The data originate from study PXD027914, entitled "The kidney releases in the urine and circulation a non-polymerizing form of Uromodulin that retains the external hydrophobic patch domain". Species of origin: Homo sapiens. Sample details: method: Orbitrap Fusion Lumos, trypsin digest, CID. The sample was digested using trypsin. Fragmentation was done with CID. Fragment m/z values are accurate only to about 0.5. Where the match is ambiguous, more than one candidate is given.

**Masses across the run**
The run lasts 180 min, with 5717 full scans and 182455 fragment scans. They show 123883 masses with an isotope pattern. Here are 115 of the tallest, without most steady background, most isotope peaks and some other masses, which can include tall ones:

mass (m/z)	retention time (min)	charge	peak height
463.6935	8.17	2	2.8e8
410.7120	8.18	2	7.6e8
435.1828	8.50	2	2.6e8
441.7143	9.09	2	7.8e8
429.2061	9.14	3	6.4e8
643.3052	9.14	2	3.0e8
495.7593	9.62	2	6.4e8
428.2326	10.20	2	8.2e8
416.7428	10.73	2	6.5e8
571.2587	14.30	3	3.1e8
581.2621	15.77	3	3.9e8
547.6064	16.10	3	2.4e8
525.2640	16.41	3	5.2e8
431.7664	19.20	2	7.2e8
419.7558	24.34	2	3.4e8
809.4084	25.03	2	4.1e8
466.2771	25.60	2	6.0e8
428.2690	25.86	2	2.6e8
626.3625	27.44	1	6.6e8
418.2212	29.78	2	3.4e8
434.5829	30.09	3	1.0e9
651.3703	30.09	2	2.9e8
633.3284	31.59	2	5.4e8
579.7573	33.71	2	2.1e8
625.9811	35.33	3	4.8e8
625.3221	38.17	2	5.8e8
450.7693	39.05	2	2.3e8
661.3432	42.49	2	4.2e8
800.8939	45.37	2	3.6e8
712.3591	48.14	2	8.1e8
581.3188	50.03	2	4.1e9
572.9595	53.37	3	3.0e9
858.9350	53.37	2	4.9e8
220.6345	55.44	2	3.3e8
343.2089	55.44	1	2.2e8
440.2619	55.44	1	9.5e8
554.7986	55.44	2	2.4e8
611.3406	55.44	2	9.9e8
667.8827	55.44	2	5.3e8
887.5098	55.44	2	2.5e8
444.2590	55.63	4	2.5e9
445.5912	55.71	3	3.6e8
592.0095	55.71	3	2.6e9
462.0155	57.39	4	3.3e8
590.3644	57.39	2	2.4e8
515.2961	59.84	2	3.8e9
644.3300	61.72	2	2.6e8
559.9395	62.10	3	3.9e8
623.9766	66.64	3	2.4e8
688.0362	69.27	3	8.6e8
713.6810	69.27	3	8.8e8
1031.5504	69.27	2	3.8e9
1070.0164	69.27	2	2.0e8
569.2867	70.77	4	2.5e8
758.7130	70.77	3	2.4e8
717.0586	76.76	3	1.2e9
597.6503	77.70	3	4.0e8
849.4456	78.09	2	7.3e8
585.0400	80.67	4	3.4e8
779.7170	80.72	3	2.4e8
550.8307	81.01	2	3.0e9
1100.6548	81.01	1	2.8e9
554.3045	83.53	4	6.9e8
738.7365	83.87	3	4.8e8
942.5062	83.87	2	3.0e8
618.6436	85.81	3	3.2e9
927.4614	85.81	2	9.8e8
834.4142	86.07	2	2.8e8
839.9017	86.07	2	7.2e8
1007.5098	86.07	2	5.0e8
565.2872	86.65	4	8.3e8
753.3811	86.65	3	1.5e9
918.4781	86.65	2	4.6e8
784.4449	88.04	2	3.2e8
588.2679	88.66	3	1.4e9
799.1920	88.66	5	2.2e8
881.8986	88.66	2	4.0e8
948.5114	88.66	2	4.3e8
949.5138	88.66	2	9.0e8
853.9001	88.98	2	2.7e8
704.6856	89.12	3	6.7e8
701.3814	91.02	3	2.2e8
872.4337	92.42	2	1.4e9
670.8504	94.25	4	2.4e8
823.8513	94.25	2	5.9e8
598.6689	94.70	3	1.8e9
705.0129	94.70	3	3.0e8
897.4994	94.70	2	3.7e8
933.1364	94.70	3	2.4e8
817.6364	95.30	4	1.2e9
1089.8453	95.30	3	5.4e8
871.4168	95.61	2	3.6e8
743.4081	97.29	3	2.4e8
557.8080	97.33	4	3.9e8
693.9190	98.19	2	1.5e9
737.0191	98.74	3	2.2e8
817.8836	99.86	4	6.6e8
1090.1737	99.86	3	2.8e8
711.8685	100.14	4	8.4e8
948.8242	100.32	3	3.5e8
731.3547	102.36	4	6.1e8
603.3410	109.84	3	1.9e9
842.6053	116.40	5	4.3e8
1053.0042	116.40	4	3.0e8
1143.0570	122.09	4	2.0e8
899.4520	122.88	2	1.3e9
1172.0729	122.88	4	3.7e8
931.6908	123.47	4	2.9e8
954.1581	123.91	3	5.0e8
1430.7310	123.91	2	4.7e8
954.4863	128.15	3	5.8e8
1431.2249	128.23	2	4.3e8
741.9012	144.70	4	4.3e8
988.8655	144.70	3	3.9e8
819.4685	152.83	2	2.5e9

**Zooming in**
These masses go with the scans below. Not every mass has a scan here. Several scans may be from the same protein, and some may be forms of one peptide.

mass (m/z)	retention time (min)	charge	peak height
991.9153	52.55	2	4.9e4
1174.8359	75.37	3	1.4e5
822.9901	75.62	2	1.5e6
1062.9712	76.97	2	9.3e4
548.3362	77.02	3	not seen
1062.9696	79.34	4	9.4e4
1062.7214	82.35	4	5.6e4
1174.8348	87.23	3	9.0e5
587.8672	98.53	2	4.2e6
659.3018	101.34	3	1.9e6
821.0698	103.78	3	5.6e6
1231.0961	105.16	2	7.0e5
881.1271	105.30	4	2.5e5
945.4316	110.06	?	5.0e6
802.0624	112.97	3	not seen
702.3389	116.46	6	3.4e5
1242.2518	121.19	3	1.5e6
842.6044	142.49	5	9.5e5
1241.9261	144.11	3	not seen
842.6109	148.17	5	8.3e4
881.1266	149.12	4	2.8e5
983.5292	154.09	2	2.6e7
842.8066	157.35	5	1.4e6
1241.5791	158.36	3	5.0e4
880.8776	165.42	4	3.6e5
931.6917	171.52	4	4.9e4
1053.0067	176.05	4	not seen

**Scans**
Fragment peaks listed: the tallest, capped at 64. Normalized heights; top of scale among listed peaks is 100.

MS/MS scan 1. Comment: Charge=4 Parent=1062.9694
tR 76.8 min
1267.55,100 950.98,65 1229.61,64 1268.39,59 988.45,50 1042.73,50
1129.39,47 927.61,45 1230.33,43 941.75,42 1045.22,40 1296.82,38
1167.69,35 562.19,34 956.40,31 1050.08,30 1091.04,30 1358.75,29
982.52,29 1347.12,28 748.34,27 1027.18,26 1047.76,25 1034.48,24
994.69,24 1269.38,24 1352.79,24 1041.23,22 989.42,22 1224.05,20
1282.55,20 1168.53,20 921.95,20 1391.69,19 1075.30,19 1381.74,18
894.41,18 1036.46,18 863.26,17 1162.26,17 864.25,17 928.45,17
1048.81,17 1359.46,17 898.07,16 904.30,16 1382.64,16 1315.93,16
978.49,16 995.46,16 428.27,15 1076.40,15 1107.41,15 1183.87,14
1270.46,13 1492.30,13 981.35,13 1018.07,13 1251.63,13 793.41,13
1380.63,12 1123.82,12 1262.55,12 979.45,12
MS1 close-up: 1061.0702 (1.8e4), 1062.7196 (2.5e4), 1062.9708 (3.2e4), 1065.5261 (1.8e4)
Interpretation: EEN[Deamidated]GAVKTHTNISESHPNATFSAVGEASIC[Carbamidomethyl]EDDDWSGER via the M+1 peak
Confidence: possible, 45%
Close rivals: EENGAVKTHTNISESHPNATFSAVGEASIC[Carbamidomethyl]EDDDWSGER via the M+2 peak - unlikely, 25%; EENGAVKTHTN[Deamidated]ISESHPNATFSAVGEASIC[Carbamidomethyl]EDDDWSGER via the M+1 peak - unlikely, 10%; EENGAVKTHTNISESHPN[Deamidated]ATFSAVGEASIC[Carbamidomethyl]EDDDWSGER via the M+1 peak - unlikely, 5%
Deamidation and a 13C precursor both add about 1 Da.
Ions assigned for the first candidate: b27^3 (927.61), y26^3 or b28^3 (956.40), b30^3 (1047.76), b24^2 (1262.55), b36^3 (1296.82), b38^3 (1358.75), b27-H2O^2 or y11 (1381.74)

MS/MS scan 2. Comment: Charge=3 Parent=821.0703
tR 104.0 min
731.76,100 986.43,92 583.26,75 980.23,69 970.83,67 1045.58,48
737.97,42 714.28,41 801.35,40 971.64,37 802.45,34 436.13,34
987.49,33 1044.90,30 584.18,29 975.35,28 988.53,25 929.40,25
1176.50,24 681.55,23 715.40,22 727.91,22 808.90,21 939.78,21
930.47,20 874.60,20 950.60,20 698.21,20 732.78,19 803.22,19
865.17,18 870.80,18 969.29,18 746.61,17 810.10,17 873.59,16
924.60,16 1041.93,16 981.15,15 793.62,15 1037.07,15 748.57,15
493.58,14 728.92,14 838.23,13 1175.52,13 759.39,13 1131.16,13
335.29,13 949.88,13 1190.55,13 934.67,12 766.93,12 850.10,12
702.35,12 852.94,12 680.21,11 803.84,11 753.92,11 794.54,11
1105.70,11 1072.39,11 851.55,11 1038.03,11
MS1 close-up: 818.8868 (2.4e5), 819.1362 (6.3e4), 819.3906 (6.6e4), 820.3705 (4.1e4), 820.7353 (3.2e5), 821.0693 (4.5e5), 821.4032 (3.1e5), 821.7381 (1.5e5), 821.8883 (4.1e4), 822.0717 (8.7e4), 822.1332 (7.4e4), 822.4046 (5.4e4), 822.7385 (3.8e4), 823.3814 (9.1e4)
Interpretation: VTSTLTIKESDWLGESMFTC[Carbamidomethyl]R
Confidence: likely, 80%
Close rivals: VTSTLTIKESDWLGQSMFTC[Carbamidomethyl]R via the M+1 peak - unlikely, 5%
Different peptides fit this precursor.
Ions assigned for the first candidate: y2 (335.29), y3 (436.13), y4 (583.26), y4+i (584.18), b12^2 (681.55), y5 (714.28), y5+i (715.40), b13^2 (737.97), y6 (801.35), y14^2 (873.59), b16^2 (874.60), y16^2 (980.23), y17^2 (1037.07), y19^2 (1131.16), b11 (1175.52)

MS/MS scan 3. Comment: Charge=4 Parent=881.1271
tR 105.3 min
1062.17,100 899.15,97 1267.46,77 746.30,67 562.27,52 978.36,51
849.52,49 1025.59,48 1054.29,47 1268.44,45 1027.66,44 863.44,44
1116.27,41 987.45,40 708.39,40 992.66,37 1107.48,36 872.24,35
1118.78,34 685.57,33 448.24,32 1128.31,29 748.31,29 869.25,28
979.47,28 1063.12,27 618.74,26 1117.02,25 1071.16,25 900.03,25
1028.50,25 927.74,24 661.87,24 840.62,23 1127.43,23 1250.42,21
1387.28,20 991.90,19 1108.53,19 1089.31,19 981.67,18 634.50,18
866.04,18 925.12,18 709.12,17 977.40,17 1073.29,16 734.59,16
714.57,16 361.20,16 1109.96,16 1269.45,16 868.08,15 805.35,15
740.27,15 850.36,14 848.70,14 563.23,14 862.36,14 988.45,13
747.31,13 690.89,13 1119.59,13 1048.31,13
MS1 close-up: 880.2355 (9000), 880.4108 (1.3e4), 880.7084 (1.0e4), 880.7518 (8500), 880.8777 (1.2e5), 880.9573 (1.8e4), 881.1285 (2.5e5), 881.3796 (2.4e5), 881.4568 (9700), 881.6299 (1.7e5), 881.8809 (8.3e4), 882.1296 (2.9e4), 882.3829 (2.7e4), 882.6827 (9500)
Interpretation: THTN[Deamidated]ISESHPN[Deamidated]ATFSAVGEASIC[Carbamidomethyl]EDDDWSGER
Confidence: possible, 60%
Ions assigned: y3 (361.20), y4 (448.24), b18^3 (618.74), y5 (634.50), b19^3 (661.87), b20^3 (685.57), b21^3 (714.57), b16-H2O^2 (840.62), b16^2 (849.52), y15^2 (863.44), b17^2 (899.15), b18^2 (927.74), y18^2 or b19^2 (991.90), b28^3 (1025.59), b20^2 (1027.66), b21^2 (1071.16), y20^2 (1116.27), b22^2 (1127.43), y10-H2O (1250.42), b26^2 (1387.28)

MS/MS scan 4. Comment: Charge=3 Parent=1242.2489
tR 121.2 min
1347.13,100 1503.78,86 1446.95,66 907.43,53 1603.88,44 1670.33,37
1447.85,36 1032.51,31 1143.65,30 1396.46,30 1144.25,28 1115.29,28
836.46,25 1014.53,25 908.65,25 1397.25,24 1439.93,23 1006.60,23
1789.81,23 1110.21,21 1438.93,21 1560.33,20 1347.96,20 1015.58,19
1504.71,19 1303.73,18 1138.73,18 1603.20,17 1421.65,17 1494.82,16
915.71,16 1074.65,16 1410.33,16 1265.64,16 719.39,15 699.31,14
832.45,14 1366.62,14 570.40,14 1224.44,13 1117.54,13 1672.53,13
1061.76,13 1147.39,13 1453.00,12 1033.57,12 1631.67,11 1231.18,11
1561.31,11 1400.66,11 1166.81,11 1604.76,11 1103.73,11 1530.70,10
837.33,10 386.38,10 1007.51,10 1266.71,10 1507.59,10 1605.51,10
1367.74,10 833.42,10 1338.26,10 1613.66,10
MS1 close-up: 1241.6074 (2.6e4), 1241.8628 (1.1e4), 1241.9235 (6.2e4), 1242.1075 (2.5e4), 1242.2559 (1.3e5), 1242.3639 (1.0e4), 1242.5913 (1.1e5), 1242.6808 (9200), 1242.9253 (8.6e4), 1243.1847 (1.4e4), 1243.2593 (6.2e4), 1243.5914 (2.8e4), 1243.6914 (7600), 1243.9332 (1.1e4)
Interpretation: YFAHSILTVSEEEWN[Deamidated]TGQ[Deamidated]TYTC[Carbamidomethyl]VVAHEALPNR
Confidence: confident, 98%
Ions assigned: y3 (386.38), y5 (570.40), y6 (699.31), b6 (719.39), b7 (832.45), y7 (836.46), y7+i (837.33), y8 (907.43), y9 (1006.60), y9+i (1007.51), b9-H2O (1014.53), b9-H2O+i (1015.58), b9 (1032.51), b9+i (1033.57), y19^2 (1110.21), y29^3 (1115.29), y11 (1265.64), y11+i (1266.71), y22^2 (1303.73), y23-H2O^2 (1338.26), y23^2 (1347.13), y12 (1366.62), y12+i (1367.74), y24^2 (1396.46), b24-H2O^2 (1400.66), y25^2 (1446.95), y26-H2O^2 (1494.82), y26^2 (1503.78), y27^2 (1560.33), y28^2 (1603.88), b28^2 or y14-NH3 (1613.66), b29^2 (1670.33), y29^2 (1672.53), b15-H2O (1789.81)

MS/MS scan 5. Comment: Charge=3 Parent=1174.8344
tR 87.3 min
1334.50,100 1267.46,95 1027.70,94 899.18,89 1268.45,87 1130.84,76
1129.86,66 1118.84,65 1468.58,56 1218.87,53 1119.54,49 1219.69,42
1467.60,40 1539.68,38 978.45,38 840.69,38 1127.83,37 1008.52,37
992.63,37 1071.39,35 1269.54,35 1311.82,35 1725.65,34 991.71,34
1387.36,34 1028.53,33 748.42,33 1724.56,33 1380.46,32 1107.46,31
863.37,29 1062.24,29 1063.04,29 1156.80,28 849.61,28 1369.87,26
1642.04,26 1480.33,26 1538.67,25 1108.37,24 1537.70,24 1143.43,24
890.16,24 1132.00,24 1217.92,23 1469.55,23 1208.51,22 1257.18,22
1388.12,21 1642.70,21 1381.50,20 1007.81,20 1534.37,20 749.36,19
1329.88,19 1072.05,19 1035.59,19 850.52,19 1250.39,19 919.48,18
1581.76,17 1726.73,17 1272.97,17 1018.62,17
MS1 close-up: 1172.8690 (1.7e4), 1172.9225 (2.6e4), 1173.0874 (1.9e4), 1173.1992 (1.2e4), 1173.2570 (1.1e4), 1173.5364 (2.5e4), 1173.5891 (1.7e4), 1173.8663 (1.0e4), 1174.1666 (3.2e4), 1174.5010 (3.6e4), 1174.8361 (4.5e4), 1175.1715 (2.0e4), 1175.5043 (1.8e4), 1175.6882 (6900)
Interpretation: THTN[Deamidated]ISESHPNATFSAVGEASIC[Carbamidomethyl]EDDDWSGER via the M+2 peak
Confidence: possible, 60%
Close rivals: THTNISESHPN[Deamidated]ATFSAVGEASIC[Carbamidomethyl]EDDDWSGER via the M+2 peak - unlikely, 25%; THTNISESHPNATFSAVGEASIC[Carbamidomethyl]EDDDWSGER via the M+3 peak - unlikely, 5%
Deamidation and a 13C precursor both add about 1 Da.
Ions assigned for the first candidate: y6 (749.36), y15^2 (863.37), b19^2 (991.71), b9 (1008.52), y22^2 (1208.51), y10-H2O (1250.39), y23^2 (1257.18), y10 (1268.45), y10+i (1269.54), y12 (1468.58), y12+i (1469.55), y13 (1539.68), y30^2 (1642.04)

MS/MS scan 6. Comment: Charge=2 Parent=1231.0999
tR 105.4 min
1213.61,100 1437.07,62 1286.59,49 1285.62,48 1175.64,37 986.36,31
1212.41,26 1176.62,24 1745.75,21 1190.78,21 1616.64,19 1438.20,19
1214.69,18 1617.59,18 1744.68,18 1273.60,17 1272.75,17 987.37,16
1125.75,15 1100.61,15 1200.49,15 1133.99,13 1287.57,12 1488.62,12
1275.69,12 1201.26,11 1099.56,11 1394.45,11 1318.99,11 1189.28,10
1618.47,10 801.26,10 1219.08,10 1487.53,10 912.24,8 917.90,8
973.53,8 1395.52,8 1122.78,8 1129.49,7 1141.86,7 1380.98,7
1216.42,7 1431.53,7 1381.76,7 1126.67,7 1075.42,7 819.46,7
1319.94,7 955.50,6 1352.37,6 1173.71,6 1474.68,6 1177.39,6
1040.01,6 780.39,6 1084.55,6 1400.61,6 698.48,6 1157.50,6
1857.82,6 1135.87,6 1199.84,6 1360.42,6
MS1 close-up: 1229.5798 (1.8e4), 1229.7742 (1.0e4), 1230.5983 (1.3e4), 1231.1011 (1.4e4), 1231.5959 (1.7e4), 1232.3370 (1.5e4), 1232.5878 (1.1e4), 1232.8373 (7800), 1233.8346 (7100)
Interpretation: VTSTLTIKESDWLGQSMFTC[Carbamidomethyl]R via the M+1 peak
Confidence: possible, 50%
Close rivals: VTSTLTIKESDWLGESMFTC[Carbamidomethyl]R - unlikely, 35%
Different peptides fit this precursor.
Ions assigned for the first candidate: b7-H2O (698.48), y6 (801.26), y7-NH3 (912.24), b9-H2O (955.50), b9 (973.53), y8 (986.36), y8+i (987.37), y9 (1099.56), b11-H2O (1157.50), b11 (1175.64), b11+i (1176.62), y10 (1285.62), y10+i (1286.59), y11 (1400.61), b13 (1474.68), y12 (1487.53), y13 (1616.64), y13+i (1617.59), y14 (1744.68), y14+i (1745.75), y15 (1857.82)

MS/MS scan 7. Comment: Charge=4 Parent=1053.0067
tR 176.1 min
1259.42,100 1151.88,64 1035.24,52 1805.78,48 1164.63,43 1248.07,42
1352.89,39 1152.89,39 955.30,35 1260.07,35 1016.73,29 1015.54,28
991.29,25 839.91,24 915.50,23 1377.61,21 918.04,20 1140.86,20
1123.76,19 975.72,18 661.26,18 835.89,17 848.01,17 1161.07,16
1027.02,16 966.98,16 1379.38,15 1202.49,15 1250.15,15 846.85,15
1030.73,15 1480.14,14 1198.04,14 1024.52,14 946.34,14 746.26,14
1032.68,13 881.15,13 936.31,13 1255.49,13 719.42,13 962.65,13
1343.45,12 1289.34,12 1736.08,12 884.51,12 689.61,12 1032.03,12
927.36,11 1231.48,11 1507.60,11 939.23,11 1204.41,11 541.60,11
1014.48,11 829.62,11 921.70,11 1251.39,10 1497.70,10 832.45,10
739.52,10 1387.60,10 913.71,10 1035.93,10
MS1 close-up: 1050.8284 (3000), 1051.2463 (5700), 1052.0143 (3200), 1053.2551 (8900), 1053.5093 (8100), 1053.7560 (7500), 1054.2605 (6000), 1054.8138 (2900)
Interpretation: YFAHSILTVSEEEWNTGETYTC[Carbamidomethyl]VVAHEALPNRVTER
Confidence: probable, 85%
Ions assigned: b12^2 (689.61), b6 (719.42), b7 (832.45), y22^3 (839.91), b14^2 (846.85), b8-H2O (915.50), b9-H2O (1014.48), b9 (1032.68), y20^2 (1151.88), y30^3 (1164.63), y22^2 (1259.42), b12 (1377.61)

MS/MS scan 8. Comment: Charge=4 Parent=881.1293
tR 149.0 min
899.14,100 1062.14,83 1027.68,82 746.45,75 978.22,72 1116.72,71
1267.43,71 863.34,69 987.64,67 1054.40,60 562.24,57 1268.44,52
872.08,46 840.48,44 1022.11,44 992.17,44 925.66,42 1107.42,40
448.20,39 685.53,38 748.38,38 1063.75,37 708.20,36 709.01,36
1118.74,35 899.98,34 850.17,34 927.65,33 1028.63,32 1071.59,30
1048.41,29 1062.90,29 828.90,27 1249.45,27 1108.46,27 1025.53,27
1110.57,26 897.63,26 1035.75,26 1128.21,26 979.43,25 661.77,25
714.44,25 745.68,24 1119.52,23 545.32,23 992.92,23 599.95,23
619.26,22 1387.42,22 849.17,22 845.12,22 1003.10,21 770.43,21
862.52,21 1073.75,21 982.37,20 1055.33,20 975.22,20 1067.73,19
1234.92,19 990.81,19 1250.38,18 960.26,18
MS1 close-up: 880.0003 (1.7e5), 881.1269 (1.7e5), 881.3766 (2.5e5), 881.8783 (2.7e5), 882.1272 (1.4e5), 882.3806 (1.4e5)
Interpretation: THTN[Deamidated]ISESHPN[Deamidated]ATFSAVGEASIC[Carbamidomethyl]EDDDWSGER
Confidence: unlikely, 30%
Close rivals: THTNISESHPN[Deamidated]ATFSAVGEASIC[Carbamidomethyl]EDDDWSGER via the M+1 peak - unlikely, 25%; THTN[Deamidated]ISESHPNATFSAVGEASIC[Carbamidomethyl]EDDDWSGER via the M+1 peak - unlikely, 25%
Deamidation and a 13C precursor both add about 1 Da.
Ions assigned for the first candidate: y4 (448.20), b17^3 (599.95), b19^3 (661.77), b20^3 (685.53), b21^3 (714.44), b14^2 or y13^2 (770.43), b16^2 (849.17), y15^2 (863.34), b17^2 (899.14), b18^2 (927.65), b19^2 or y18^2 (992.17), b28^3 (1025.53), b20^2 (1027.68), b30^3 (1073.75), b26^2 (1387.42)

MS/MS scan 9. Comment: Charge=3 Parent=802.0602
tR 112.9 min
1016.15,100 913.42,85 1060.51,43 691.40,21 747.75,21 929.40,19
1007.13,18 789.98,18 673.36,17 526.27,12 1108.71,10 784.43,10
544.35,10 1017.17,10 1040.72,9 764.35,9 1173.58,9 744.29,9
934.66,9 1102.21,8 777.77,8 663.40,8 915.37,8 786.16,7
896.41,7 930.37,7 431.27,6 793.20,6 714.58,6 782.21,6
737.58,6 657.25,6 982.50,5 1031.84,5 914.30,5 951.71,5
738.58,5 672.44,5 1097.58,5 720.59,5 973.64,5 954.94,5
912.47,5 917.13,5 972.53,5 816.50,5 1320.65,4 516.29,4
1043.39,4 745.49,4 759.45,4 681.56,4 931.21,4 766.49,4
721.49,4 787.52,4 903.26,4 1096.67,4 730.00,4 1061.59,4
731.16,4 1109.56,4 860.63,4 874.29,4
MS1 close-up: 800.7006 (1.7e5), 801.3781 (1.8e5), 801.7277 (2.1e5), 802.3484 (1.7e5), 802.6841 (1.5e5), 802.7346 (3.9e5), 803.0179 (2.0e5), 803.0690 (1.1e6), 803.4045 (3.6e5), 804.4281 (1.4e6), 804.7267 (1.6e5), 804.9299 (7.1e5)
Interpretation: VTSTLTIKESDWLGESMFTCR
Confidence: confident, 99%
Ions assigned: y4 (526.27), y5 (657.25), b12^2 (681.56), y6 (744.29), y6+i (745.49), b14^2 (766.49), y8-NH3 (913.42), y8-NH3+i (914.30), b9 (973.64), y9 (1043.39), b10 (1060.51), b10+i (1061.59)

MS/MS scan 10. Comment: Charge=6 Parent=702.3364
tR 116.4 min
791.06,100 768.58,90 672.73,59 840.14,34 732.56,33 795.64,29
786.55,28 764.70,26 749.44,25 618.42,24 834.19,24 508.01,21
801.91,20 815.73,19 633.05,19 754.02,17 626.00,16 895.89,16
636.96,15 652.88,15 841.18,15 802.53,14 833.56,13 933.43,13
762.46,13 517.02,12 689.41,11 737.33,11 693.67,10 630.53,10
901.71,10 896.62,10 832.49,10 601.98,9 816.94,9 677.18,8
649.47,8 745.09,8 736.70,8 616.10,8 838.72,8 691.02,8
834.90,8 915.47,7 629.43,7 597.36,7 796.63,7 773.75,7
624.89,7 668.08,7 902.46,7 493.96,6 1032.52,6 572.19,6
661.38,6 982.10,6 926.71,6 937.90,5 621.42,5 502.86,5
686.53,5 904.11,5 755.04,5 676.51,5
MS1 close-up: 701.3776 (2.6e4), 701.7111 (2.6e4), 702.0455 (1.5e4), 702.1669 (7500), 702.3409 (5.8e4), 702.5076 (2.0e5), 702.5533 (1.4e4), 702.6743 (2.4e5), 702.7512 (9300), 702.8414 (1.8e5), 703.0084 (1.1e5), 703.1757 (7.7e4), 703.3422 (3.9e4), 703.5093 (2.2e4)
Interpretation: YFAHSILTVSEEEWN[Deamidated]TGQTYTC[Carbamidomethyl]VVAHEALPNRVTER
Confidence: unlikely, 15%
Close rivals: YFAHSILTVSEEEWNTGQ[Deamidated]TYTC[Carbamidomethyl]VVAHEALPNRVTER - unlikely, 10%; YFAHSILTVSEEEWNTGQTYTC[Carbamidomethyl]VVAHEALPNRVTER via the M+1 peak - unlikely, 10%; YFAHSILTVSEEEWNTGQTYTC[Carbamidomethyl]VVAHEALPN[Deamidated]RVTER - unlikely, 5%
Ions assigned for the first candidate: b9^2 (517.02), b12^2 (689.41), b13^2 (754.02), b7 (832.49), y22^3 (840.14), b8-H2O (915.47), b8 (933.43), b9 (1032.52)

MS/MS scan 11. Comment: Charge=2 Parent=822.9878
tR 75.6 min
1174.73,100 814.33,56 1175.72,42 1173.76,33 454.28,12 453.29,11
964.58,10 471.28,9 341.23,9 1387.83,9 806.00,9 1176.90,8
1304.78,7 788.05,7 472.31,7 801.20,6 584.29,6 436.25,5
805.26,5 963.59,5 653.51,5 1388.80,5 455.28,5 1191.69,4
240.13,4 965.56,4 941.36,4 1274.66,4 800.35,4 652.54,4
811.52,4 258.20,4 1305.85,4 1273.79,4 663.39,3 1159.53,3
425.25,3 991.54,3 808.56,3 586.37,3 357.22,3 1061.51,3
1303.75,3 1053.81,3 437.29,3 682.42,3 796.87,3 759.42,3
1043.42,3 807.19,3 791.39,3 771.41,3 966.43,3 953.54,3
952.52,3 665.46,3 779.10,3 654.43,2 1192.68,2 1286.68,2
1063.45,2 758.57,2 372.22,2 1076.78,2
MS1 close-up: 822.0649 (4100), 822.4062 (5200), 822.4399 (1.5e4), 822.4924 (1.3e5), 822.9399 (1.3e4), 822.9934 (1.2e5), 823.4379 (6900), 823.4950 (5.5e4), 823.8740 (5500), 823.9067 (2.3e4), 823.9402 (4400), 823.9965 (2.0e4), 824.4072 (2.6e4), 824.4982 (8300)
Interpretation: Q[Deamidated]KN[Deamidated]VPLPVIAELPPK
Confidence: unlikely, 30%
Close rivals: QKN[Deamidated]VPLPVIAELPPK via the M+1 peak - unlikely, 5%
Deamidation and a 13C precursor both add about 1 Da.
Ions assigned for the first candidate: b2-H2O (240.13), b2 (258.20), y3 (341.23), y4-H2O (436.25), y4 or b4-H2O (454.28), b6-NH3 (665.46), b6 (682.42), y14^2 (758.57), precursor-H2O^2 (814.33), b9 (991.54), y10 (1076.78), y11 (1173.76), b11-NH3 (1174.73), b11-NH3+i (1175.72), b11 (1191.69), b11+i (1192.68), b12-H2O (1286.68), b12 (1304.78), b12+i (1305.85), y13 (1387.83), y13+i (1388.80)

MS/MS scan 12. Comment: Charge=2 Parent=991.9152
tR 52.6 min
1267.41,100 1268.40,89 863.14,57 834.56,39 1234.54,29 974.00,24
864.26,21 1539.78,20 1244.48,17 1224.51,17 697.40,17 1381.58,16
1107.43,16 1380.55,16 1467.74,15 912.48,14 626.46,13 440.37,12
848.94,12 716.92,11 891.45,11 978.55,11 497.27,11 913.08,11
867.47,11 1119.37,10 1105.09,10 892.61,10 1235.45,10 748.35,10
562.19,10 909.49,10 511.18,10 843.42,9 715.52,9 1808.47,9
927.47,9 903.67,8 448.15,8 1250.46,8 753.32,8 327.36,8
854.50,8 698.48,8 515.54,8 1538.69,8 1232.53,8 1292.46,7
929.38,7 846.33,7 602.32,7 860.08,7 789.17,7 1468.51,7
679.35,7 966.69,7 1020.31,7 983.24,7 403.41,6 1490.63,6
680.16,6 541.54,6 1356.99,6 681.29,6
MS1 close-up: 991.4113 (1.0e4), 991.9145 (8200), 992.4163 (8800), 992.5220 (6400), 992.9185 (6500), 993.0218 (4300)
Interpretation: SAVGEASIC[Carbamidomethyl]EDDDWSGER
Confidence: probable, 90%
Ions assigned: y4 (448.15), b6-H2O (497.27), b7 (602.32), b8-H2O (697.40), b8-H2O+i (698.48), b8 (715.52), y14^2 (834.56), y7-H2O (846.33), y15-H2O^2 (854.50), y15^2 (863.14), y16^2 (913.08), b11 (1119.37), b12 (1234.54), b12+i (1235.45), y10-H2O (1250.46), y11 (1381.58), y13 (1539.78)

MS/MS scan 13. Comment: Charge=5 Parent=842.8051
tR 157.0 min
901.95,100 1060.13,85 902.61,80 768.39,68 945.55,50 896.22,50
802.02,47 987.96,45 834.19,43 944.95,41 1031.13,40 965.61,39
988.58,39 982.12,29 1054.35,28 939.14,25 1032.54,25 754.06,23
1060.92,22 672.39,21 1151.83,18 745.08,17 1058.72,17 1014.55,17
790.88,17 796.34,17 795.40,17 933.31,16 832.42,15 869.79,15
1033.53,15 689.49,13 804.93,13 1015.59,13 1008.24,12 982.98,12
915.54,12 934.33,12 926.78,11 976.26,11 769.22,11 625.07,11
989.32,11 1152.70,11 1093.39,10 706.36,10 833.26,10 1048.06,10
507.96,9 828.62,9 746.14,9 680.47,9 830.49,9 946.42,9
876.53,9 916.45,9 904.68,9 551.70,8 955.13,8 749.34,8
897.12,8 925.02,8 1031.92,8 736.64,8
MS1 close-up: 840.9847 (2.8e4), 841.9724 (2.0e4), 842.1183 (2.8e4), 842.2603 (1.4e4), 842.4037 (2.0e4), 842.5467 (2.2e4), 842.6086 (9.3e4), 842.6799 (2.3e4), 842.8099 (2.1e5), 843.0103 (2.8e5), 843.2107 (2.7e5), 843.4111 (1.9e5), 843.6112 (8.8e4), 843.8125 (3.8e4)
Interpretation: YFAHSILTVSEEEWNTGQTYTC[Carbamidomethyl]VVAHEALPN[Deamidated]RVTER via the M+1 peak
Confidence: possible, 45%
Close rivals: YFAHSILTVSEEEWNTGQ[Deamidated]TYTC[Carbamidomethyl]VVAHEALPN[Deamidated]RVTER - unlikely, 20%; YFAHSILTVSEEEWN[Deamidated]TGQTYTC[Carbamidomethyl]VVAHEALPN[Deamidated]RVTER - unlikely, 15%
Ions assigned for the first candidate: b11^2 (625.07), b12^2 (689.49), y19^3 (749.34), b13^2 (754.06), y20^3 (768.39), y21^3 (802.02), b7 (832.42), b7+i (833.26), y23^3 (901.95), b8-H2O (915.54), b8-H2O+i (916.45), y24^3 (944.95), y25^3 (987.96), b9-H2O (1014.55), b9-H2O+i (1015.59), y26^3 (1031.13), b9 (1032.54), b9+i (1033.53), y27^3 (1060.13), y20^2 (1151.83)

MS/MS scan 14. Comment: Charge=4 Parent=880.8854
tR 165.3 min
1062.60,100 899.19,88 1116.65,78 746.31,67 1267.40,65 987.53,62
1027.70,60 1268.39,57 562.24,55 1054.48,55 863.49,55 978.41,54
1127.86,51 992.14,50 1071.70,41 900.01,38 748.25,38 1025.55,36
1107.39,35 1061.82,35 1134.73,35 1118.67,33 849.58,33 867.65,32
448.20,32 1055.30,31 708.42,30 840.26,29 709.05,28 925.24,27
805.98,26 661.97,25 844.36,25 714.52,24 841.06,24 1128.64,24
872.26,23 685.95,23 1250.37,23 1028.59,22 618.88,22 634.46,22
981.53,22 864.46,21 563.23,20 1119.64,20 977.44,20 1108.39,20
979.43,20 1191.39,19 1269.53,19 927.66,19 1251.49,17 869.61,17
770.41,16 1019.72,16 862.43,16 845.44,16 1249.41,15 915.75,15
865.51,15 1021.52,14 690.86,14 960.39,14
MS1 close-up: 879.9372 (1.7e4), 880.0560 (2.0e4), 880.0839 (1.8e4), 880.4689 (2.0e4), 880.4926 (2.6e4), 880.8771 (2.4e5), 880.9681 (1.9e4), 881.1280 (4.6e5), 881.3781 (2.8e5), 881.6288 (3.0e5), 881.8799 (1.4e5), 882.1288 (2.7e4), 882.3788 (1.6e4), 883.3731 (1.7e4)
Interpretation: THTNISESHPNATFSAVGEASIC[Carbamidomethyl]EDDDWSGER via the M+1 peak
Confidence: likely, 80%
Ions assigned: y4 (448.20), y5 (634.46), y13^2 (770.41), y15^2 (863.49), y18^2 (992.14), y10-H2O (1250.37), y10-H2O+i (1251.49)

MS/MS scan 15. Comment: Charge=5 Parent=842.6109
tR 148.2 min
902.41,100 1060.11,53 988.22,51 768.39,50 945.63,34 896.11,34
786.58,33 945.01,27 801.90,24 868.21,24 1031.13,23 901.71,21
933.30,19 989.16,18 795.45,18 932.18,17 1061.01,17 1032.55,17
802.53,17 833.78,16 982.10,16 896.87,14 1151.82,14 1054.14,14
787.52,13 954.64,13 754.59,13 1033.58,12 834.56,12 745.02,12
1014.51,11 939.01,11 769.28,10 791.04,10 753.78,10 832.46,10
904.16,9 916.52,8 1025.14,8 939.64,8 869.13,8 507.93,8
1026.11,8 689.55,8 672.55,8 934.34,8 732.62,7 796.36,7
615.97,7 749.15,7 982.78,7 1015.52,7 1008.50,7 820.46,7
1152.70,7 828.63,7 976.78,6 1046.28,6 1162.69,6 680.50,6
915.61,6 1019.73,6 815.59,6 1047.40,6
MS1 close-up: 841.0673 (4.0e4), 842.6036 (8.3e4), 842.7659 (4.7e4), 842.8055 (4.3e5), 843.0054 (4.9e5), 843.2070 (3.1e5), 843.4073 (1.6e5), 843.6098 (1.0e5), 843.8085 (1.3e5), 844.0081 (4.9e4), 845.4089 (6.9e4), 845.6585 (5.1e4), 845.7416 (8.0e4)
Interpretation: YFAHSILTVSEEEWNTGQTYTC[Carbamidomethyl]VVAHEALPNRVTER via the M+1 peak
Confidence: possible, 40%
Close rivals: YFAHSILTVSEEEWNTGQTYTC[Carbamidomethyl]VVAHEALPN[Deamidated]RVTER - unlikely, 30%
Ions assigned for the first candidate: b12^2 (689.55), b7 (832.46), y23^3 (901.71), b15^2 (904.16), b8-H2O (915.61), b8 (933.30), b8+i (934.34), b16^2 (954.64), b9-H2O (1014.51), b9-H2O+i (1015.52), b9 (1032.55), b9+i (1033.58)

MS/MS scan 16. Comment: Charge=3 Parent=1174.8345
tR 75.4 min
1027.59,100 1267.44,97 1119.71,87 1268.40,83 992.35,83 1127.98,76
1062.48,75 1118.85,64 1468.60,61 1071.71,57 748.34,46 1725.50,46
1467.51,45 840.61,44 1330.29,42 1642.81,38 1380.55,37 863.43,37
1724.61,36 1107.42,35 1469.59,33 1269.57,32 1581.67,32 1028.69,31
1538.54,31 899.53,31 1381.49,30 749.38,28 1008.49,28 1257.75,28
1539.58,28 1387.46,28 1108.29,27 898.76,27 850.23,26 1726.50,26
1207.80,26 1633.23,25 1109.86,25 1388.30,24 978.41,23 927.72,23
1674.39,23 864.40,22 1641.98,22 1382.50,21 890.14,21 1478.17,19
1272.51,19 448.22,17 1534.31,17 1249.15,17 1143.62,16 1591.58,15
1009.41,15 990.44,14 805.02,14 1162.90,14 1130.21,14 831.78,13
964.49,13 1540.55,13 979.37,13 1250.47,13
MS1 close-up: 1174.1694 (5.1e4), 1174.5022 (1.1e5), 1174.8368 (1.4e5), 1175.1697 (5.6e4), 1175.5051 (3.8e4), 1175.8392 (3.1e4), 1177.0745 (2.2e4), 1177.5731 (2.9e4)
Interpretation: THTNISESHPN[Deamidated]ATFSAVGEASIC[Carbamidomethyl]EDDDWSGER via the M+2 peak
Confidence: possible, 50%
Close rivals: THTN[Deamidated]ISESHPNATFSAVGEASIC[Carbamidomethyl]EDDDWSGER via the M+2 peak - possible, 40%
Ions assigned for the first candidate: y4 (448.22), y15^2 (863.43), b17^2 (898.76), b9-NH3 (990.44), y18^2 (992.35), y10-H2O (1250.47), y23^2 (1257.75), b12-H2O (1272.51), y12 (1468.60), y12+i (1469.59), y28^2 (1534.31), b14 (1538.54), y29^2 (1591.58), y30^2 (1641.98), y15 (1725.50), y15+i (1726.50)

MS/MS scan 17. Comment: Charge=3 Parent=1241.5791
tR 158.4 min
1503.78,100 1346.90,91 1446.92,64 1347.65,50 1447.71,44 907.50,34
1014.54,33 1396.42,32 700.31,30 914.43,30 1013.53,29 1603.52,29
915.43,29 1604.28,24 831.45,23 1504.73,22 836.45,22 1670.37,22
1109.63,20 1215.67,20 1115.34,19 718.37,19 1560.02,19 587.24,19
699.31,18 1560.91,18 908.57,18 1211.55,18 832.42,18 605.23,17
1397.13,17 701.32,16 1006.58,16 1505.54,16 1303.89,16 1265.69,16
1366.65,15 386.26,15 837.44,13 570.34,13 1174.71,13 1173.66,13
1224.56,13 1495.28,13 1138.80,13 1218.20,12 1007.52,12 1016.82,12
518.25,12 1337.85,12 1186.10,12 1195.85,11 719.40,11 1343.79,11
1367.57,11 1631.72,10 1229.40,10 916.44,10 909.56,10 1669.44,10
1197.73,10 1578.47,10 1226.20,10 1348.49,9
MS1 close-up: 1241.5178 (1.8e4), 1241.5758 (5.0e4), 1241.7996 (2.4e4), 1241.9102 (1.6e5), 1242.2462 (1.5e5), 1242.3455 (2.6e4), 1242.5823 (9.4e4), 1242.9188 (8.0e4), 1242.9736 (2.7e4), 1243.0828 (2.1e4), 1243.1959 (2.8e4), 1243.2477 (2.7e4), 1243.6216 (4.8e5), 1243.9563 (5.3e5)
Compared with scan 4, the neutral mass is about 2.01 Da lighter. The peaks in common include scan 4's y3, y5, y6, y7, y8, y9, y11 and y12.
Interpretation: YFAHSILTVSEEEWNTGQTYTC[Carbamidomethyl]VVAHEALPNR
Confidence: probable, 90%
Ions assigned: y3 (386.26), y5 (570.34), y6 (699.31), y7 (836.45), y7+i (837.44), y8 (907.50), y9 (1006.58), y9+i (1007.52), b9-H2O (1014.54), y20^2 (1173.66), y11 (1265.69), y12 (1366.65), y12+i (1367.57), b26-H2O^2 (1503.78), b29^2 (1669.44)

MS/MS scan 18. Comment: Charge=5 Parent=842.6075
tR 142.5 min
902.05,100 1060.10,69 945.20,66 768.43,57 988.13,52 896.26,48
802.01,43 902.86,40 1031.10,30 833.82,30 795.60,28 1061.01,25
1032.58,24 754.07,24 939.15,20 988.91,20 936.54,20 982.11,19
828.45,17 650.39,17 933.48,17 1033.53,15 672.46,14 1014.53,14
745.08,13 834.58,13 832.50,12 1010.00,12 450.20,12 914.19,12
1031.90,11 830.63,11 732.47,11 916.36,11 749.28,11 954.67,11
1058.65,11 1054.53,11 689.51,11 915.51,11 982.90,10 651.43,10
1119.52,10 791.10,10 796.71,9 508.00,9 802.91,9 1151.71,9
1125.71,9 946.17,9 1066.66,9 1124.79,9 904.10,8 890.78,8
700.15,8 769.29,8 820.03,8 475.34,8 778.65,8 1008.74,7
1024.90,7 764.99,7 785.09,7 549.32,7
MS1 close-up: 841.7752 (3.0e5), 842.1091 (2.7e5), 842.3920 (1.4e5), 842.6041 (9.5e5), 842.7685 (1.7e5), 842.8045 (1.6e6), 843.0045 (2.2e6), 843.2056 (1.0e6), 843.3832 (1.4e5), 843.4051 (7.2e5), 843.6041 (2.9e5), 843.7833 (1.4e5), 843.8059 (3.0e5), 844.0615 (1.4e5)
Same neutral mass as scan 7, in a different charge state, but 34 min earlier. Recurring here: scan 7's b7, b9, b12^2 and y20^2.
Interpretation: YFAHSILTVSEEEWNTGETYTC[Carbamidomethyl]VVAHEALPNRVTER
Confidence: probable, 85%
Ions assigned: b12^2 (689.51), b13^2 (754.07), y20^3 (768.43), y21^3 (802.01), b7 (832.50), y23^3 (902.05), b8-H2O (915.51), b8 (933.48), y24^3 (945.20), b16^2 (954.67), y25^3 (988.13), b9-H2O (1014.53), y26^3 (1031.10), b9 (1032.58), b9+i (1033.53), y18^2 (1058.65), y27^3 (1060.10), b10 (1119.52), y20^2 (1151.71)

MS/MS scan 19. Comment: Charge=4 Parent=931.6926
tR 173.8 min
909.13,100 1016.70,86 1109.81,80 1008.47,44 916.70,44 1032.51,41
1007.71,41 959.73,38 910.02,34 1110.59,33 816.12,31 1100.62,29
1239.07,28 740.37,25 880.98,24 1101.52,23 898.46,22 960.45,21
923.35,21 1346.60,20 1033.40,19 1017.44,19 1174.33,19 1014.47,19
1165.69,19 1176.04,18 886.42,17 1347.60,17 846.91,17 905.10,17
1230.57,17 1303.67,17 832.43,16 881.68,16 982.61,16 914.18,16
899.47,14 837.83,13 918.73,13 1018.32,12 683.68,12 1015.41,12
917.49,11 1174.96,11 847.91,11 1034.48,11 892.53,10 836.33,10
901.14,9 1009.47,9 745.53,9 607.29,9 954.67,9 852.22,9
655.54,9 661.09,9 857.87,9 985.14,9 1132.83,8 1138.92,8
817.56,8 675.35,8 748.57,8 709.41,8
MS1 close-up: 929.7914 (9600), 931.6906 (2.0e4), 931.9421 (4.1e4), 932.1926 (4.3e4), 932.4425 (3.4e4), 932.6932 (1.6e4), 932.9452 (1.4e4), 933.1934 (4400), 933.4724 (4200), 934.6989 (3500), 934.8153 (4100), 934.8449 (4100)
Interpretation: YFAHSILTVSEEEWNTGQTYTC[Carbamidomethyl]VVAHEALPN[Deamidated]R
Confidence: possible, 50%
Close rivals: YFAHSILTVSEEEWNTGQ[Deamidated]TYTC[Carbamidomethyl]VVAHEALPNR - unlikely, 30%
Positional isomers that this scan does not fully resolve.
Ions assigned for the first candidate: b7 (832.43), b14^2 (846.91), y16^2 (909.13), b16^2 (954.67), y17^2 (959.73), y9 (1007.71), b9-H2O (1014.47), b9-H2O+i (1015.41), y18^2 (1016.70), b9 (1032.51), b9+i (1033.40), y19^2 (1109.81), y20^2 (1174.33), b11-H2O (1230.57), y23^2 (1346.60)

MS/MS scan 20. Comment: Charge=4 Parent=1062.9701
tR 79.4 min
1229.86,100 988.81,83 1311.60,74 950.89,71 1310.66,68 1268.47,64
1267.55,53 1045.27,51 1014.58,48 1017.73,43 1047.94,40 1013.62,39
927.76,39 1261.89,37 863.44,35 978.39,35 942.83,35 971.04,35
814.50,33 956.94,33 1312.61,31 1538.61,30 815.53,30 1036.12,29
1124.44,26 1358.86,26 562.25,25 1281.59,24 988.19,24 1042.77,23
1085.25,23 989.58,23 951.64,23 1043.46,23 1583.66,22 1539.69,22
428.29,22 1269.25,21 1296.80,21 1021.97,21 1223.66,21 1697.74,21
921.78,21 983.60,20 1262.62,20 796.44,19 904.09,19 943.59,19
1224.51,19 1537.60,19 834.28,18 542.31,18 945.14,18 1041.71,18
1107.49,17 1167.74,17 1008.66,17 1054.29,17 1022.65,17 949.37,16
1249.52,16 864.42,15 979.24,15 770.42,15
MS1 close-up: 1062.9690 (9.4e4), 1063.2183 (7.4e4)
Interpretation: EENGAVKTHTNISESHPNATFSAVGEASIC[Carbamidomethyl]EDDDWSGER via the M+2 peak
Confidence: unlikely, 30%
Close rivals: EEN[Deamidated]GAVKTHTNISESHPNATFSAVGEASIC[Carbamidomethyl]EDDDWSGER via the M+1 peak - unlikely, 25%
Deamidation and a 13C precursor both add about 1 Da.
Ions assigned for the first candidate: y13^2 (770.42), y15^2 (863.44), b9-NH3 (949.37), b22-H2O^2 (1167.74), b24^2 (1261.89), y10 (1268.47)

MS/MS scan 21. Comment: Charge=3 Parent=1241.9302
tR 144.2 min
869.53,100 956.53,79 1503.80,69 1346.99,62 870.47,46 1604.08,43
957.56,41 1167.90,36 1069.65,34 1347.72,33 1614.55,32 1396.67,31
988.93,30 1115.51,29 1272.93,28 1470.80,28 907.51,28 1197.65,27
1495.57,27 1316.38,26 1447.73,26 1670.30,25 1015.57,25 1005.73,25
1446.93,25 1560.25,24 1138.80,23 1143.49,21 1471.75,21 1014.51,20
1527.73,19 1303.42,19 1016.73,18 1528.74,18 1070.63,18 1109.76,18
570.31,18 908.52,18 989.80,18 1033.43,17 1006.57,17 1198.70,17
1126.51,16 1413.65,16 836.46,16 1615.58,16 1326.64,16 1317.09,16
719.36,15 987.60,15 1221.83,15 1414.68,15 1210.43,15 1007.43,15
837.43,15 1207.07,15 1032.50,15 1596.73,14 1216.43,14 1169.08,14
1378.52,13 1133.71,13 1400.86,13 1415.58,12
Interpretation: YFAHSILTVSEEEWNTGETYTC[Carbamidomethyl]VVAHEALPNR
Confidence: likely, 80%
Ions assigned: y5 (570.31), b6 (719.36), y7 (836.46), y22^3 (869.53), y8 (907.51), y8+i (908.52), b9-H2O (1014.51), b9 (1032.50), y28^3 (1069.65), y19^2 (1109.76), y30^3 (1138.80), y22^2 (1303.42), y23^2 (1346.99), y25^2 (1446.93)

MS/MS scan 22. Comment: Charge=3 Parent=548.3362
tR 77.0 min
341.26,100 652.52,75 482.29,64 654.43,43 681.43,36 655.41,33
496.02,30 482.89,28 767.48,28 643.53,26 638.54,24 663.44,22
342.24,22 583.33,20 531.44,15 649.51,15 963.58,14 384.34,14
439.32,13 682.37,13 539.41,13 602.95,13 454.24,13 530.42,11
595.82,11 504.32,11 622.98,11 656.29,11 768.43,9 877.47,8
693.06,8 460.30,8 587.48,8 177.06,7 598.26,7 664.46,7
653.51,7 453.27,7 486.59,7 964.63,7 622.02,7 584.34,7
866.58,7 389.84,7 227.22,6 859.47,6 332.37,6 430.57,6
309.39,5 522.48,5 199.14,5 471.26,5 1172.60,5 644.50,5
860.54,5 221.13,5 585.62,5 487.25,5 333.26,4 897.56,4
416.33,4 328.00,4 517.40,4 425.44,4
Interpretation: QKNVPLPVIAELPPK
Confidence: confident, 99%
Ions assigned: y3 (341.26), y7^2 (384.34), b4-NH3 (453.27), y4 (454.24), y9^2 (482.29), y5 (583.33), y5+i (584.34), y11^2 (587.48), b11^2 (595.82), y6 (654.43), b6-NH3 (663.44), b6-NH3+i (664.46), y7 (767.48), y7+i (768.43), b8-NH3 (859.47), y8 (866.58), y9 (963.58), y9+i (964.63)

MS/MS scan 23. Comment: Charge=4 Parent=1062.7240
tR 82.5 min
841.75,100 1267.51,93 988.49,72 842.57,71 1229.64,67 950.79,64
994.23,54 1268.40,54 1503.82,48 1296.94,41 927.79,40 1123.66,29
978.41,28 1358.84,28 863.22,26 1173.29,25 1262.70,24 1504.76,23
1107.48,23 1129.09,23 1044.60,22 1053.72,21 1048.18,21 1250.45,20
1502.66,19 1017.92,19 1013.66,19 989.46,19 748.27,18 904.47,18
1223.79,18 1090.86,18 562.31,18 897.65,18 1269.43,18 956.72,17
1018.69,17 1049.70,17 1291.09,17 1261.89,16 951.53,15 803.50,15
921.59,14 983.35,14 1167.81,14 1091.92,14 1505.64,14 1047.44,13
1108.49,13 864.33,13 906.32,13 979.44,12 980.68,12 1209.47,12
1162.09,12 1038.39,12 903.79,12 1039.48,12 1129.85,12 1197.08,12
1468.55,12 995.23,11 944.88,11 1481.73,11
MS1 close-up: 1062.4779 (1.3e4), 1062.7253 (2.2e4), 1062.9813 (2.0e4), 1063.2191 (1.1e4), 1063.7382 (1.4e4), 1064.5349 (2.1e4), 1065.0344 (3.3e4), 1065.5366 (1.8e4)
Interpretation: EENGAVKTHTNISESHPNATFSAVGEASIC[Carbamidomethyl]EDDDWSGER via the M+1 peak
Confidence: possible, 40%
Close rivals: EEN[Deamidated]GAVKTHTNISESHPNATFSAVGEASIC[Carbamidomethyl]EDDDWSGER - unlikely, 15%
Ions assigned for the first candidate: b24^3 (841.75), b29^3 (994.23), b30^3 (1047.44), y10-H2O (1250.45), b24^2 (1261.89), b35^3 (1267.51), y12 (1468.55)

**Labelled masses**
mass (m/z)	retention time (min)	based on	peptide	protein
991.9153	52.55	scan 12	SAVGEASIC[Carbamidomethyl]EDDDWSGER	Immunoglobulin mu heavy chain (P0DOX6)
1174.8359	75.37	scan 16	THTNISESHPN[Deamidated]ATFSAVGEASIC[Carbamidomethyl]EDDDWSGER via the M+2 peak (uncertain)	Immunoglobulin mu heavy chain (P0DOX6)
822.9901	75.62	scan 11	Q[Deamidated]KN[Deamidated]VPLPVIAELPPK (only a guess)	Immunoglobulin mu heavy chain (P0DOX6), if the peptide is right
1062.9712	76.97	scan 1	EEN[Deamidated]GAVKTHTNISESHPNATFSAVGEASIC[Carbamidomethyl]EDDDWSGER via the M+1 peak (uncertain)	Immunoglobulin mu heavy chain (P0DOX6)
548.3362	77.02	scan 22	QKNVPLPVIAELPPK	Immunoglobulin mu heavy chain (P0DOX6)
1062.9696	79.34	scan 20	EENGAVKTHTNISESHPNATFSAVGEASIC[Carbamidomethyl]EDDDWSGER via the M+2 peak (only a guess)	Immunoglobulin mu heavy chain (P0DOX6), if the peptide is right
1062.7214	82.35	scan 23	EENGAVKTHTNISESHPNATFSAVGEASIC[Carbamidomethyl]EDDDWSGER via the M+1 peak (only a guess)	Immunoglobulin mu heavy chain (P0DOX6), if the peptide is right
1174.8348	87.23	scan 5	THTN[Deamidated]ISESHPNATFSAVGEASIC[Carbamidomethyl]EDDDWSGER via the M+2 peak (uncertain)	Immunoglobulin mu heavy chain (P0DOX6)
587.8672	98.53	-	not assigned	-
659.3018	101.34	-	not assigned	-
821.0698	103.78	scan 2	VTSTLTIKESDWLGESMFTC[Carbamidomethyl]R (uncertain)	Immunoglobulin mu heavy chain (P0DOX6), if the peptide is right
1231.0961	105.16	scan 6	VTSTLTIKESDWLGQSMFTC[Carbamidomethyl]R via the M+1 peak (uncertain)	IGHM, if the peptide is right
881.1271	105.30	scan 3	THTN[Deamidated]ISESHPN[Deamidated]ATFSAVGEASIC[Carbamidomethyl]EDDDWSGER (uncertain)	Immunoglobulin mu heavy chain (P0DOX6), if the peptide is right
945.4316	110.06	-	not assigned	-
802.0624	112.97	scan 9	VTSTLTIKESDWLGESMFTCR	Immunoglobulin mu heavy chain (P0DOX6)
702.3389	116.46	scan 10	YFAHSILTVSEEEWN[Deamidated]TGQTYTC[Carbamidomethyl]VVAHEALPNRVTER (only a guess)	Immunoglobulin mu heavy chain (P0DOX6), if the peptide is right
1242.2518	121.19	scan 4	YFAHSILTVSEEEWN[Deamidated]TGQ[Deamidated]TYTC[Carbamidomethyl]VVAHEALPNR	Immunoglobulin mu heavy chain (P0DOX6)
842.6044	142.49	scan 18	YFAHSILTVSEEEWNTGETYTC[Carbamidomethyl]VVAHEALPNRVTER	IGHM
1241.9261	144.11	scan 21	YFAHSILTVSEEEWNTGETYTC[Carbamidomethyl]VVAHEALPNR (uncertain)	IGHM, if the peptide is right
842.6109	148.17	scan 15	YFAHSILTVSEEEWNTGQTYTC[Carbamidomethyl]VVAHEALPNRVTER via the M+1 peak (only a guess)	Immunoglobulin mu heavy chain (P0DOX6), if the peptide is right
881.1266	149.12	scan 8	THTN[Deamidated]ISESHPN[Deamidated]ATFSAVGEASIC[Carbamidomethyl]EDDDWSGER (only a guess)	Immunoglobulin mu heavy chain (P0DOX6), if the peptide is right
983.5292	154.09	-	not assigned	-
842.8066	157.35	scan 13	YFAHSILTVSEEEWNTGQTYTC[Carbamidomethyl]VVAHEALPN[Deamidated]RVTER via the M+1 peak (only a guess)	Immunoglobulin mu heavy chain (P0DOX6), if the peptide is right
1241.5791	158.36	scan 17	YFAHSILTVSEEEWNTGQTYTC[Carbamidomethyl]VVAHEALPNR	Immunoglobulin mu heavy chain (P0DOX6)
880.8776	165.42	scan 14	THTNISESHPNATFSAVGEASIC[Carbamidomethyl]EDDDWSGER via the M+1 peak (uncertain)	Immunoglobulin mu heavy chain (P0DOX6), if the peptide is right
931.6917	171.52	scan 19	YFAHSILTVSEEEWNTGQTYTC[Carbamidomethyl]VVAHEALPN[Deamidated]R (only a guess)	Immunoglobulin mu heavy chain (P0DOX6), if the peptide is right
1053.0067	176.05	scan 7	YFAHSILTVSEEEWNTGETYTC[Carbamidomethyl]VVAHEALPNRVTER	IGHM

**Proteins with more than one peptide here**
- Scans 1, 4, 5, 9, 12, 16, 17 and 22: 6 peptides of Immunoglobulin mu heavy chain (P0DOX6). These scans cover residues 223-237, 301-321, 385-423 and 515-546 of its 576 residues. Scans 2, 3, 8, 10, 11, 13, 14, 15, 19, 20 and 23 may belong here too.